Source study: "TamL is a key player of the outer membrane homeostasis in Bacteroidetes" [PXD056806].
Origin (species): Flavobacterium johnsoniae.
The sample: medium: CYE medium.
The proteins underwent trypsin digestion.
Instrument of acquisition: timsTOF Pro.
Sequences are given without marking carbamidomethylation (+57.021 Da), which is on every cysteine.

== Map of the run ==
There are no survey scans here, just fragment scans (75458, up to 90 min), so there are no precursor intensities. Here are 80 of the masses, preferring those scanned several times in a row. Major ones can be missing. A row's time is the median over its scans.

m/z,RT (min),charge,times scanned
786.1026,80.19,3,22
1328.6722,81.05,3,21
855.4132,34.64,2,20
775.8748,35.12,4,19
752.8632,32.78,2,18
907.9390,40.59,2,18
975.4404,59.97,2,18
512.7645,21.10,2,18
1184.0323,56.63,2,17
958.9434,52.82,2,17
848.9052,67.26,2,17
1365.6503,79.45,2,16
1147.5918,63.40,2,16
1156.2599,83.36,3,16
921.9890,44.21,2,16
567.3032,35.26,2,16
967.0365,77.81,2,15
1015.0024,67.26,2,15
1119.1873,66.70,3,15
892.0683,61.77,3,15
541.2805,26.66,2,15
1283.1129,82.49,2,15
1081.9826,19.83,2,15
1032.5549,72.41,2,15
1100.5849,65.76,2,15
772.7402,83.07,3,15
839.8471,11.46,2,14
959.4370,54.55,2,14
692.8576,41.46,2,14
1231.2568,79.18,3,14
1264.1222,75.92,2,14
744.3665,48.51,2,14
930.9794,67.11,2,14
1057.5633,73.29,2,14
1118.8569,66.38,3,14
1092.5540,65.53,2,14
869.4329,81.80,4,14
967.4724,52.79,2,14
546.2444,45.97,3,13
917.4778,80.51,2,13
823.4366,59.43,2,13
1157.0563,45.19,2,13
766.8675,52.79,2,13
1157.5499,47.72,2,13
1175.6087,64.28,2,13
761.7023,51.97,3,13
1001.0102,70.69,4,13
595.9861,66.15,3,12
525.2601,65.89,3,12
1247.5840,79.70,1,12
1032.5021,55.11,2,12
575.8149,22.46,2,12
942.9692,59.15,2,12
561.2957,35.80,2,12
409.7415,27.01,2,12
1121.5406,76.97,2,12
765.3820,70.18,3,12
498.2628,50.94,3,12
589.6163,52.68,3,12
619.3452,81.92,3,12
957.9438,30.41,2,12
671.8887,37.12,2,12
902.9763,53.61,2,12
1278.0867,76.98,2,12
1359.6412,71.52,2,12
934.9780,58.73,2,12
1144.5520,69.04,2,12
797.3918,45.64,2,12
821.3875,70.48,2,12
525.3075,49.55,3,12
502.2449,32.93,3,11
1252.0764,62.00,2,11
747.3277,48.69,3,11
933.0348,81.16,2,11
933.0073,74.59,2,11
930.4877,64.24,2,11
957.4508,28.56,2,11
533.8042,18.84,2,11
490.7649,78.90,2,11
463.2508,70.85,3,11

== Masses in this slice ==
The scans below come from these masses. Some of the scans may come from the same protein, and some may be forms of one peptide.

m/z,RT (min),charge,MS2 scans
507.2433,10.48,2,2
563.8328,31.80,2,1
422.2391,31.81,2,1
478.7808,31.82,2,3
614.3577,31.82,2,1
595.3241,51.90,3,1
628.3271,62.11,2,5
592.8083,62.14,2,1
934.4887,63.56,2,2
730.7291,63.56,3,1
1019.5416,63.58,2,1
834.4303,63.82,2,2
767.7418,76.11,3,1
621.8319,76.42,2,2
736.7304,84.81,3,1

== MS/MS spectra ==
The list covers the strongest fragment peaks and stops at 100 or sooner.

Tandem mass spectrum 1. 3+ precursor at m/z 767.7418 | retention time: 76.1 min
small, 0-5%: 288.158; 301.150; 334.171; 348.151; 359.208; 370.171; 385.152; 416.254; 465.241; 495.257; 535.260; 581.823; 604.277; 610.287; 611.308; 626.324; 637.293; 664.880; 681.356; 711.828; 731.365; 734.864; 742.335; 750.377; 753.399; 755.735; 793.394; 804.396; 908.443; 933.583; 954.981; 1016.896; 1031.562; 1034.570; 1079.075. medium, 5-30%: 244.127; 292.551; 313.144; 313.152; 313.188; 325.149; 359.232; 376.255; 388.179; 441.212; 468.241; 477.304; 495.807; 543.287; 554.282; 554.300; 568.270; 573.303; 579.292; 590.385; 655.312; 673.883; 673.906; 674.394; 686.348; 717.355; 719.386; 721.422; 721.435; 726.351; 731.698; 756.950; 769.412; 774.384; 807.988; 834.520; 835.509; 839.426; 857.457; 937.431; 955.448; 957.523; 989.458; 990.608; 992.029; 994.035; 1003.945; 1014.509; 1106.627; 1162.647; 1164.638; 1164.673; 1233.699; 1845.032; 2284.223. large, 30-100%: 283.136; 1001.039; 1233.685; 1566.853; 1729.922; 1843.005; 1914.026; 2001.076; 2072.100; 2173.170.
Top candidate: GATASALYGYLAGN[Deamidated]GVLMITTKK
Probability: 98%
Other possibilities: none close
Source protein: SusC-like TonB-dependent receptor (Fjoh_0403, A5FMY7)
Interpreted peaks:
2001.076: y19
1729.922: y16
2072.100: y20
1001.039: y19++
1914.026: y18
1843.005: y17
1566.853: y15
283.136: b4-H2O
2173.170: y21
1233.685: y12
957.523: y18++
554.300: b7-H2O
721.422: y6
477.304: y4
441.212: b6-H2O
990.608: y9
717.355: b8-H2O
1162.647: y11
992.029: y19-H2O++
673.883: y13++
376.255: y3
937.431: b10-H2O
834.520: y7
388.179: b5
244.127: ATA internal
495.807: y9++
590.385: y5
774.384: b9-H2O
955.448: b10
359.232: y3-NH3
933.583: y8
301.150: b4
370.171: b5-H2O
664.880: y13-H2O++
581.823: y11++

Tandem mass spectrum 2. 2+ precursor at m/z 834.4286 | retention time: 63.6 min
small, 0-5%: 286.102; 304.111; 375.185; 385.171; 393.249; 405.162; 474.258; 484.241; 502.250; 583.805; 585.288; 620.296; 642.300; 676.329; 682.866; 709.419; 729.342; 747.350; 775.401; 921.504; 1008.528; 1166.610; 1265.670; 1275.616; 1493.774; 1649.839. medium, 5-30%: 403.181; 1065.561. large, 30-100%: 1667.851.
Top candidate: SSEVVTGSPDKSTFVK
Probability: 99%
Other possibilities: none close
Source protein: SusC-like TonB-dependent receptor (Fjoh_0403, A5FMY7)
Interpreted peaks:
1667.851: precursor
403.181: b4
1065.561: y10
304.111: b3
286.102: b3-H2O
921.504: y8
1166.610: y11
474.258: a5
375.185: a4
502.250: b5
709.419: y6
1265.670: y12
393.249: y3
484.241: b5-H2O
1493.774: y14
385.171: b4-H2O
747.350: b8
682.866: y13++
642.300: b7-H2O
1275.616: b13
676.329: PDKSTF internal
729.342: b8-H2O
583.805: y11++
585.288: b6-H2O
1008.528: y9

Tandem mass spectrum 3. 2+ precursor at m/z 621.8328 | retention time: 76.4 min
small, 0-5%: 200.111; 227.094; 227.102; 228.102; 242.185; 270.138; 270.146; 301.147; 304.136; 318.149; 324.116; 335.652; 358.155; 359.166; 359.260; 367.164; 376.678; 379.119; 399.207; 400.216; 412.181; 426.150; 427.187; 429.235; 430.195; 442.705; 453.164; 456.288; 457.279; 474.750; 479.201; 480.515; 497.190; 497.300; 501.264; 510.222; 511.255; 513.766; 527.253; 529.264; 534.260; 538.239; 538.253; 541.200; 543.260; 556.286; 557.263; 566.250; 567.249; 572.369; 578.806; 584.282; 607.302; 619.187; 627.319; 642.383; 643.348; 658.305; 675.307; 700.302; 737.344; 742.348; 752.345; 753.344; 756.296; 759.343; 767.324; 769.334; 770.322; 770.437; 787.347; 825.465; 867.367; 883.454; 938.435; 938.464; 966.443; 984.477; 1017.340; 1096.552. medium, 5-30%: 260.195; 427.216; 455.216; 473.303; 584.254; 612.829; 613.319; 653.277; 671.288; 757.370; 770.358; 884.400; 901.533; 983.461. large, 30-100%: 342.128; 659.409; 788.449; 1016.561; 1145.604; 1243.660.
Top candidate: PEDIESVNVLK
Probability: 99%
Other possibilities: none close
Source protein: SusC-like TonB-dependent receptor (Fjoh_0403, A5FMY7)
Interpreted peaks:
1016.561: y9
342.128: b3
788.449: y7
659.409: y6
1145.604: y10
884.400: b8
455.216: b4
653.277: b6-H2O
584.254: b5
671.288: b6
901.533: y8
473.303: y4
427.216: a4
983.461: b9
260.195: y2
770.358: b7
612.829: precursor-H2O++
613.319: precursor-NH3++
770.437: y7-H2O
430.195: ESVN internal
1096.552: b10
227.102: b2
359.260: y3
301.147: SVN internal
242.185: y2-H2O
572.369: y5
752.345: b7-H2O
867.367: b8-NH3
966.443: b9-NH3
456.288: y4-NH3
642.383: y6-NH3
324.116: b3-H2O
400.216: SVNV internal
429.235: IESV internal
566.250: b5-H2O

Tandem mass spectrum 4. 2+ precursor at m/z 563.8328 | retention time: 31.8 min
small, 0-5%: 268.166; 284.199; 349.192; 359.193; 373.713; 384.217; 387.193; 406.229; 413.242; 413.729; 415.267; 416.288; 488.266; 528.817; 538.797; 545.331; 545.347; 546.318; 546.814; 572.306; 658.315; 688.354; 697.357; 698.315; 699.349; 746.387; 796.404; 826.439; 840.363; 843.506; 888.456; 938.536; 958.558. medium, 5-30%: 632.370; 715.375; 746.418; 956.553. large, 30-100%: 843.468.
Top candidate: GILPNSELRK
Probability: 99%
Other possibilities: none close
Source protein: SusC-like TonB-dependent receptor (Fjoh_0403, A5FMY7)
Interpreted peaks:
843.468: y7
956.553: y8
746.418: y6
632.370: y5
826.439: y7-NH3
373.713: y6++
938.536: y8-H2O
413.729: y7-NH3++
545.347: y4
284.199: b3

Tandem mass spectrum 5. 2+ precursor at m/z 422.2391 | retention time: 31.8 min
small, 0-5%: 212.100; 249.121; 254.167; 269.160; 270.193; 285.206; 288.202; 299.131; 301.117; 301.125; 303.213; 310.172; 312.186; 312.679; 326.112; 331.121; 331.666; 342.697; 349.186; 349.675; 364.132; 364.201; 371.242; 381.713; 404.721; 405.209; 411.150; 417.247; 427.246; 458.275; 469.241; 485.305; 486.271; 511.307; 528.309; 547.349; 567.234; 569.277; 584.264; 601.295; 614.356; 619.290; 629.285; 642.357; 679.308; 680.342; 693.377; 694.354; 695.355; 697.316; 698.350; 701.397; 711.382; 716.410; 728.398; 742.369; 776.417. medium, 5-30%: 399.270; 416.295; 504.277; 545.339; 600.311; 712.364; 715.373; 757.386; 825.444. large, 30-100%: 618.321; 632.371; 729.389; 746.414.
Relative to scan 4, the neutral mass is about 283.19 Da lighter. The peaks in common include that scan's y4, y5 and y6.
Top candidate: PNSELRK
Probability: 99%
Other possibilities: none close
Source protein: SusC-like TonB-dependent receptor (Fjoh_0403, A5FMY7)
Interpreted peaks:
746.414: y6
632.371: y5
729.389: y6-NH3
416.295: y3
545.339: y4
399.270: y3-NH3
614.356: y5-H2O
349.186: b6++
212.100: b2
528.309: y4-NH3
728.398: y6-H2O
303.213: y2
411.150: b4-NH3
331.121: NSE internal
680.342: b6-NH3
299.131: b3
270.193: LR internal

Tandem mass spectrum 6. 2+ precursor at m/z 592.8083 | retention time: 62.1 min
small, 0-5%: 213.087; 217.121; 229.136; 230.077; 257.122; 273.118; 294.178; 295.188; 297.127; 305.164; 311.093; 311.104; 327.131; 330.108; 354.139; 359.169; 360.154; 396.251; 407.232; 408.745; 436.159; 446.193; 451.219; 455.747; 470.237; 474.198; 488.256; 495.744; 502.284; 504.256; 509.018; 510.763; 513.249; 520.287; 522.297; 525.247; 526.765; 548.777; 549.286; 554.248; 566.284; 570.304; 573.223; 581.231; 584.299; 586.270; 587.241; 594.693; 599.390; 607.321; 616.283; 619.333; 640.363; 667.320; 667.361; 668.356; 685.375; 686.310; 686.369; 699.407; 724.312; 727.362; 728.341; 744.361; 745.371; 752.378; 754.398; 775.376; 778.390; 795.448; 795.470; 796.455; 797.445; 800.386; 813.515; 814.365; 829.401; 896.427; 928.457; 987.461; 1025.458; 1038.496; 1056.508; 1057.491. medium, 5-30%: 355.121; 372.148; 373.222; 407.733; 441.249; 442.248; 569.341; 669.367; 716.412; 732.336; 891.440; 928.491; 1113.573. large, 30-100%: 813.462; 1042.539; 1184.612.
Top candidate: AANDPFKFFK
Probability: 99%
Other possibilities: none close
Source protein: SusC-like TonB-dependent receptor (Fjoh_0403, A5FMY7)
Interpreted peaks:
1184.612: precursor
813.462: y6
1042.539: y8
928.491: y7
372.148: b4
716.412: y5
891.440: b8
1113.573: y9
569.341: y4
373.222: PFK internal
355.121: b4-NH3
441.249: y3
1038.496: b9
520.287: PFKF internal
584.299: precursor-NH3++
548.777: y9-NH3++
257.122: b3
294.178: y2
796.455: y6-NH3
213.087: DP internal
744.361: b7
360.154: DPF internal
474.198: NDPF internal
327.131: NDP internal
230.077: ND internal
407.232: y6++
513.249: y8-NH3++
455.747: y7-H2O++
570.304: FKFF internal
616.283: b6
354.139: b4-H2O
667.361: PFKFF internal

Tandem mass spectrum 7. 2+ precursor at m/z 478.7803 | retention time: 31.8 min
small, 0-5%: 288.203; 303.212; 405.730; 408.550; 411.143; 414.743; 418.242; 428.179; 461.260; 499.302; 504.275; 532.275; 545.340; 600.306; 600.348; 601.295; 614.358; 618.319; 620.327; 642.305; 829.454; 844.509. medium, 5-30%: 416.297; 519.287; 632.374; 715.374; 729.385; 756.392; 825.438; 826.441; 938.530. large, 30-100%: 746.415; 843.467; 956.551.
Compared with scan 5, the neutral mass is about 113.08 Da heavier. Recurring here: that scan's y2, y3, y4, y5 and y6. Moved by the same mass, divided by the ion's charge: that scan's b6++ to 405.730 (b7++ here).
Top candidate: LPNSELRK
Probability: 99%
Other possibilities: none close
Source protein: SusC-like TonB-dependent receptor (Fjoh_0403, A5FMY7)
Interpreted peaks:
843.467: y7
746.415: y6
956.551: precursor
632.374: y5
826.441: y7-NH3
416.297: y3
729.385: y6-NH3
545.340: y4
303.212: y2
428.179: PNSE internal
405.730: b7++
614.358: y5-H2O

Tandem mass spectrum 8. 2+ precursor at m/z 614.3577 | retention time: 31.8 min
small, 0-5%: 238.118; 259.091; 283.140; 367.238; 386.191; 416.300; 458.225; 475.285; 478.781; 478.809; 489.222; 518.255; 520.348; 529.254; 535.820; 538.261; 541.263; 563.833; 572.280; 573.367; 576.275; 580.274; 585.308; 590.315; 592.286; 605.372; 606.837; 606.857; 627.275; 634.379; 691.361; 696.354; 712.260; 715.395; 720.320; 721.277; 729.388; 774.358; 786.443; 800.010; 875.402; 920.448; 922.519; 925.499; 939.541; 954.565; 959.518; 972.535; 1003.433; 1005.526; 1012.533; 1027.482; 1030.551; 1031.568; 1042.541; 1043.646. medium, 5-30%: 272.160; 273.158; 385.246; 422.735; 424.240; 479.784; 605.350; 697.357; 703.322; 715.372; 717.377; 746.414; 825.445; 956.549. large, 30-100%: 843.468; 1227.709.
Against scan 4, this peptide measures about 101.05 Da heavier. Shared peaks include scan 4's y6, y7 and y8. Shifted by that mass: that scan's b3 to 385.246 (b4 here).
Top candidate: TGILPNSELRK
Probability: 99%
Other possibilities: none close
Source protein: SusC-like TonB-dependent receptor (Fjoh_0403, A5FMY7)
Interpreted peaks:
843.468: y7
1227.709: precursor
746.414: y6
956.549: y8
825.445: y7-H2O
272.160: b3
605.350: precursor-H2O++
385.246: b4
729.388: y6-NH3
939.541: y8-NH3
563.833: y10++
478.781: y8++
416.300: y3
925.499: b9
541.263: PNSEL internal
367.238: b4-H2O

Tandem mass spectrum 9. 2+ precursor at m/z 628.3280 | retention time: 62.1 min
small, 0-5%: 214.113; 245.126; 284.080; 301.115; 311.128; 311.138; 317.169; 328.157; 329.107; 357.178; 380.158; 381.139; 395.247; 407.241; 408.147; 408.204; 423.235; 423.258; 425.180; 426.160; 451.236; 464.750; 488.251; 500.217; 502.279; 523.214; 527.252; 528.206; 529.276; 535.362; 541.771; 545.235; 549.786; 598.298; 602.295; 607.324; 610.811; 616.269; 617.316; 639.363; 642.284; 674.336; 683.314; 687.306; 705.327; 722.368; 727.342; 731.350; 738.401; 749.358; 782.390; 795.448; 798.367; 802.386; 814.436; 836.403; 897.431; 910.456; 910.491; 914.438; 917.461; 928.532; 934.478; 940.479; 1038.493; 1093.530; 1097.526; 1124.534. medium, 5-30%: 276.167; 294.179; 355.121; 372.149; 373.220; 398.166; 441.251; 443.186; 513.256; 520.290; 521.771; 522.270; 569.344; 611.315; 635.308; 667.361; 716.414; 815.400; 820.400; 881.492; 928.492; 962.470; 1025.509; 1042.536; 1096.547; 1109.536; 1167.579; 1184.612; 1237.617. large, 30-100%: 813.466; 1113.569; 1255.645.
Against scan 6, this peptide measures about 71.04 Da heavier. Recurring here: scan 6's y3, y4, y5, y6, y6++, y7, y8 and y9. Moved by the same mass: scan 6's b3 to 328.157 (b4 here), b4 to 443.186 (b5 here), b6 to 687.306 (b7 here), b7 to 815.400 (b8 here), b8 to 962.470 (b9 here).
Top candidate: AAANDPFKFFK
Probability: 99%
Other possibilities: none close
Source protein: SusC-like TonB-dependent receptor (Fjoh_0403, A5FMY7)
Interpreted peaks:
1255.645: precursor
813.466: y6
1113.569: y9
1184.612: y10
928.492: y7
1042.536: y8
294.179: y2
441.251: y3
443.186: b5
1109.536: b10
569.344: y4
962.470: b9
1167.579: y10-NH3
373.220: PFK internal
667.361: PFKFF internal
1025.509: y8-NH3
522.270: y8++ M+1
815.400: b8
521.771: y8++
513.256: y8-NH3++
372.149: AAND internal
520.290: PFKF internal
1096.547: y9-NH3
398.166: ANDP internal
716.414: y5
328.157: b4
488.251: DPFK internal
407.241: y6++
301.115: AND internal
687.306: b7
425.180: b5-H2O
426.160: b5-NH3
464.750: y7++
311.138: b4-NH3
423.235: y3-H2O
245.126: PF internal
523.214: b6-NH3
910.491: y7-H2O
408.204: b8++
798.367: b8-NH3
934.478: a9

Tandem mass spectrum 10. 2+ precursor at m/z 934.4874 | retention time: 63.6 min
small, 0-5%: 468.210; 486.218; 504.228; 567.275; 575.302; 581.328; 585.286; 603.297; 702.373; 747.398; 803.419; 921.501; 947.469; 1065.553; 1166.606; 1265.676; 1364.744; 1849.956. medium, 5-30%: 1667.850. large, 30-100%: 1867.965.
Against scan 2, the neutral mass is about 200.12 Da heavier. Recurring here: that scan's y8, y10, y11 and y12. Shifted by that mass: that scan's b3 to 504.228 (b5 here), b4 to 603.297 (b6 here), b5 to 702.373 (b7 here), b8 to 947.469 (b10 here).
Top candidate: TVSSEVVTGSPDKSTFVK
Probability: 90%
Other possibilities: none close
Source protein: SusC-like TonB-dependent receptor (Fjoh_0403, A5FMY7)
Interpreted peaks:
1867.965: precursor
1667.850: y16
1166.606: y11
1065.553: y10
603.297: b6
585.286: b6-H2O
1265.676: y12
504.228: b5
921.501: y8
1364.744: y13
486.218: b5-H2O
803.419: b8
581.328: y5
947.469: b10
747.398: y14++
702.373: b7
575.302: y11-NH3++

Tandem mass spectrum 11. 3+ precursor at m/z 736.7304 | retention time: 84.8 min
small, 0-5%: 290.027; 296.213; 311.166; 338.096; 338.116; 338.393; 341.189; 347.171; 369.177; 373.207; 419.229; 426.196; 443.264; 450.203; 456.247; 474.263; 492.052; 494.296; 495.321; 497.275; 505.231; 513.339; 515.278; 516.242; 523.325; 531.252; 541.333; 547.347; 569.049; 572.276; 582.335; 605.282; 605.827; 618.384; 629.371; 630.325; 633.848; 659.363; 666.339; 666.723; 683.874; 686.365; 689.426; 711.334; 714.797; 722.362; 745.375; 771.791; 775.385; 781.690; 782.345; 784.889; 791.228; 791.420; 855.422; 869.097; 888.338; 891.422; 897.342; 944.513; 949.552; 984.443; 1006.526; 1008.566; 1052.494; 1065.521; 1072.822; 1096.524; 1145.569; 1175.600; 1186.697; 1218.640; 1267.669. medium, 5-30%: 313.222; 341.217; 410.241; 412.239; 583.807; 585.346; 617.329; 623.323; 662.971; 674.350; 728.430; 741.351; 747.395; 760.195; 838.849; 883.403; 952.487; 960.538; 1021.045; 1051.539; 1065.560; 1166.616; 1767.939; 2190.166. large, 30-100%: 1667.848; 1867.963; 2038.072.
Compared with scan 10, this peptide measures about 340.21 Da heavier. The peaks in common include that scan's y10, y11, y14++ and y16.
Top candidate: GLGITVSSEVVTGSPDKSTFVK
Probability: 90%
Other possibilities: none close
Source protein: SusC-like TonB-dependent receptor (Fjoh_0403, A5FMY7)
Interpreted peaks:
1867.963: y18
2038.072: y20
1667.848: y16
341.217: b4
313.222: a4
1166.616: y11
1065.560: y10
674.350: y13-NH3++
747.395: y14++
583.807: y11++
523.325: b6-H2O
541.333: b6
513.339: a6
494.296: y4

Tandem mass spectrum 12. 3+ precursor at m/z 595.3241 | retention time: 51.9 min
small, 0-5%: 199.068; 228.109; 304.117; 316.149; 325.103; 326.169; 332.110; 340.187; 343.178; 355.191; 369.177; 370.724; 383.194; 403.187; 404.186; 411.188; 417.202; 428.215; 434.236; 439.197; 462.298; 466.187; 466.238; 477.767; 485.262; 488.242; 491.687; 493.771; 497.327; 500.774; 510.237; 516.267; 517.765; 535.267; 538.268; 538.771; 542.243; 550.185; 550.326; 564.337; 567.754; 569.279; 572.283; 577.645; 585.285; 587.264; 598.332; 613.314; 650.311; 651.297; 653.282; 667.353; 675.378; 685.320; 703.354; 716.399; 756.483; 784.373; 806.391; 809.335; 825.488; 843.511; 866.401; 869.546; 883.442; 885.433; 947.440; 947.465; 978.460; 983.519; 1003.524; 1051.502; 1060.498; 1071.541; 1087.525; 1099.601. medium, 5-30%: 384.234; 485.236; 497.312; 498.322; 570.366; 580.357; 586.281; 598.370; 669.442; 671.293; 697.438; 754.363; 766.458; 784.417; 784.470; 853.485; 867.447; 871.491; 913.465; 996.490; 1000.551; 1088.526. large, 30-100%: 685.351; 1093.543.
Top candidate: RGLGITVSSEVVTGS[Dehydrated]PDK
Probability: 50%
Other possibilities: RGLGITVSSEVVTGSPD[Dehydrated]K (prob. 35%)
Source protein: SusC-like TonB-dependent receptor (Fjoh_0403, A5FMY7)
Interpreted peaks for the leading candidate:
685.351: y7
598.370: b6
784.417: y8
586.281: y6
697.438: b7
485.236: y5
1000.551: b10
766.458: b8-H2O
871.491: b9
669.442: a7
784.470: b8
853.485: b9-H2O
580.357: b6-H2O
913.465: y9
384.234: b4
343.178: y7++
535.267: y11-H2O++
316.149: SEV internal
585.285: y12-NH3++
500.774: b10++
1087.525: y11
1099.601: b11
667.353: y7-H2O
983.519: b10-NH3
411.188: y4-NH3
428.215: y4
497.327: b5

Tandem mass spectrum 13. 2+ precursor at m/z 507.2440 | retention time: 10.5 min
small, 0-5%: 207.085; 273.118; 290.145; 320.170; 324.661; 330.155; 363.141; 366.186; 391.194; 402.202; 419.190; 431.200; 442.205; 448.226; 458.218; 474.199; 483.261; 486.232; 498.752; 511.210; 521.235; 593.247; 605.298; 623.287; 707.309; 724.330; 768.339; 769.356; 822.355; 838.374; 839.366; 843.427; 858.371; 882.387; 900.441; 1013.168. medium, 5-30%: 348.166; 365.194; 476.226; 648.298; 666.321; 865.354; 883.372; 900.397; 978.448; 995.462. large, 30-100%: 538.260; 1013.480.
Top candidate: LN[Ammonia-loss]HQFTDR
Probability: 70%
Other possibilities: none close
Source protein: SusC-like TonB-dependent receptor (Fjoh_0403, A5FMY7), if the peptide is right
Interpreted peaks:
1013.480: precursor
538.260: y4
666.321: y5
348.166: b3
900.397: y7
648.298: y5-H2O
476.226: b4
883.372: y7-NH3
822.355: b7-NH3
320.170: a3
839.366: b7
363.141: N[Ammonia-loss]HQ internal
623.287: b5
448.226: a4
391.194: y3
273.118: y2-NH3
882.387: y7-H2O
458.218: b4-H2O
707.309: b6-NH3
330.155: b3-H2O
724.330: b6
290.145: y2
521.235: y4-NH3
324.661: y5-H2O++

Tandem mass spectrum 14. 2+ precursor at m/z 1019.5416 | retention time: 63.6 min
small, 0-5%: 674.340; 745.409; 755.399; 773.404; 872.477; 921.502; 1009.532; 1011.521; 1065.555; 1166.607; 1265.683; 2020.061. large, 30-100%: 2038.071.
Relative to scan 10, the neutral mass is about 170.11 Da heavier. Recurring here: scan 10's y8, y10, y11 and y12. Shifted by that mass: scan 10's b5 to 674.340 (b7 here), b6 to 773.404 (b8 here), b7 to 872.477 (b9 here).
Top candidate: GITVSSEVVTGSPDKSTFVK
Probability: 90%
Other possibilities: none close
Source protein: SusC-like TonB-dependent receptor (Fjoh_0403, A5FMY7)
Interpreted peaks:
2038.071: precursor
1166.607: y11
773.404: b8
1065.555: y10
674.340: b7
921.502: y8
755.399: b8-H2O
1265.683: y12
872.477: b9
745.409: a8

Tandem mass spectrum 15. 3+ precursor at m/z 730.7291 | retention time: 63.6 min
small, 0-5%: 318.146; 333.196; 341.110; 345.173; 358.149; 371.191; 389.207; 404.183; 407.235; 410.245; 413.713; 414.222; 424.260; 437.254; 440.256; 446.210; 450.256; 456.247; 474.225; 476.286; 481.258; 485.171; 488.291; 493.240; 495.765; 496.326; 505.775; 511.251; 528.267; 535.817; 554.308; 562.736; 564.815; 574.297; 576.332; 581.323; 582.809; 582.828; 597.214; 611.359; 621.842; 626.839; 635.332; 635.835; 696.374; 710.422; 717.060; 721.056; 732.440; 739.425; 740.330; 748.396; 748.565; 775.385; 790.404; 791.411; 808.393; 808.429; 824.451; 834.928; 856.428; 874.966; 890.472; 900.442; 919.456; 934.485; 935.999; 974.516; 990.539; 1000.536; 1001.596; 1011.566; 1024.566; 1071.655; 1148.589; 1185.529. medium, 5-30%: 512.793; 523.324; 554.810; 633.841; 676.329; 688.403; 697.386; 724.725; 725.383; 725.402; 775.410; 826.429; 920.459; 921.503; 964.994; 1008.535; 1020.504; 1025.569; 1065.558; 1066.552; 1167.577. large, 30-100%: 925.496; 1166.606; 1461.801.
Top candidate: GLGITVS[Dehydrated]SEVVTGSPDKSTFVK
Probability: 25%
Other possibilities: GLGITVSS[Dehydrated]EVVTGSPDKSTFVK (prob. 25%); GLGITVSSE[Dehydrated]VVTGSPDKSTFVK (prob. 20%); GLGIT[Dehydrated]VSSEVVTGSPDKSTFVK (prob. 10%)
Source protein: SusC-like TonB-dependent receptor (Fjoh_0403, A5FMY7), if the peptide is right
Interpreted peaks for the leading candidate:
1166.606: y11
925.496: b10
826.429: b9
1008.535: y9
523.324: b6-H2O
697.386: b8
1066.552: y10 M+1
724.725: precursor-H2O+++
1065.558: y10
921.503: y8
676.329: PDKSTF internal
581.323: y5
1148.589: y11-H2O
424.260: b5-H2O
495.765: y9-H2O++
476.286: y4-H2O
1024.566: b11
824.451: y7

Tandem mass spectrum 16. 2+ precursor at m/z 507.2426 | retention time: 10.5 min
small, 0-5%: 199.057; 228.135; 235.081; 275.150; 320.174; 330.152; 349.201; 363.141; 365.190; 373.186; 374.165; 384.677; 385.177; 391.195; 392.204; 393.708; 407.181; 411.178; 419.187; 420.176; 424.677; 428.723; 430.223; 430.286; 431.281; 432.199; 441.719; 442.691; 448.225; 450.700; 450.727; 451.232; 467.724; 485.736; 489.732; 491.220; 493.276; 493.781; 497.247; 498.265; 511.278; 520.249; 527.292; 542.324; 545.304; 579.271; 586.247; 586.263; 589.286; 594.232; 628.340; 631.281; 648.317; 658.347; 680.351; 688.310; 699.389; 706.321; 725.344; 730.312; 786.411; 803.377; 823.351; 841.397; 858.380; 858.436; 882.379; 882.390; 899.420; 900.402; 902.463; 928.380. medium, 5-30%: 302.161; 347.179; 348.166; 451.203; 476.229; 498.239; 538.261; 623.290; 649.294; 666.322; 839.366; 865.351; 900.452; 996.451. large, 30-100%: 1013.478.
Top candidate: LN[Ammonia-loss]HQFTDR
Probability: 70%
Other possibilities: none close
Source protein: SusC-like TonB-dependent receptor (Fjoh_0403, A5FMY7), if the peptide is right
Interpreted peaks:
1013.478: precursor
666.322: y5
538.261: y4
348.166: b3
649.294: y5-NH3
839.366: b7
476.229: b4
498.239: precursor-H2O++
623.290: b5
882.390: y7-H2O
706.321: b6-H2O
363.141: N[Ammonia-loss]HQ internal
330.152: b3-H2O
450.700: y7++
900.402: y7
648.317: y5-H2O
520.249: y4-H2O
320.174: a3
391.195: y3
803.377: y6
374.165: y3-NH3
373.186: y3-H2O
411.178: b7-H2O++

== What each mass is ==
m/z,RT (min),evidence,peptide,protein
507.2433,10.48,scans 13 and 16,LN[Ammonia-loss]HQFTDR (uncertain),"SusC-like TonB-dependent receptor (A5FMY7), if the peptide is right"
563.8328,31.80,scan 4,GILPNSELRK,SusC-like TonB-dependent receptor (A5FMY7)
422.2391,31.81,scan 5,PNSELRK,SusC-like TonB-dependent receptor (A5FMY7)
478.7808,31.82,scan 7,LPNSELRK,SusC-like TonB-dependent receptor (A5FMY7)
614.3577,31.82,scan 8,TGILPNSELRK,SusC-like TonB-dependent receptor (A5FMY7)
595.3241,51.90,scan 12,RGLGITVSSEVVTGS[Dehydrated]PDK (site uncertain),SusC-like TonB-dependent receptor (A5FMY7)
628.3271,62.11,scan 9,AAANDPFKFFK,SusC-like TonB-dependent receptor (A5FMY7)
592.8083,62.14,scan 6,AANDPFKFFK,SusC-like TonB-dependent receptor (A5FMY7)
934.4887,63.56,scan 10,TVSSEVVTGSPDKSTFVK,SusC-like TonB-dependent receptor (A5FMY7)
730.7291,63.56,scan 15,GLGITVS[Dehydrated]SEVVTGSPDKSTFVK (only a guess),"SusC-like TonB-dependent receptor (A5FMY7), if the peptide is right"
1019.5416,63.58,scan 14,GITVSSEVVTGSPDKSTFVK,SusC-like TonB-dependent receptor (A5FMY7)
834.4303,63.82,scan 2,SSEVVTGSPDKSTFVK,SusC-like TonB-dependent receptor (A5FMY7)
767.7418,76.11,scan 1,GATASALYGYLAGN[Deamidated]GVLMITTKK,SusC-like TonB-dependent receptor (A5FMY7)
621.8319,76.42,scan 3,PEDIESVNVLK,SusC-like TonB-dependent receptor (A5FMY7)
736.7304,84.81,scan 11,GLGITVSSEVVTGSPDKSTFVK,SusC-like TonB-dependent receptor (A5FMY7)

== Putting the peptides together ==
- Scans 1, 2, 3, 4, 5, 6, 7, 8, 9, 10, 11, 12 and 14: 13 peptides of SusC-like TonB-dependent receptor (Fjoh_0403, A5FMY7). These scans cover residues 219-252, 257-279, 348-358 and 388-398 of its 1083 residues. Scans 13, 15 and 16 may belong here too.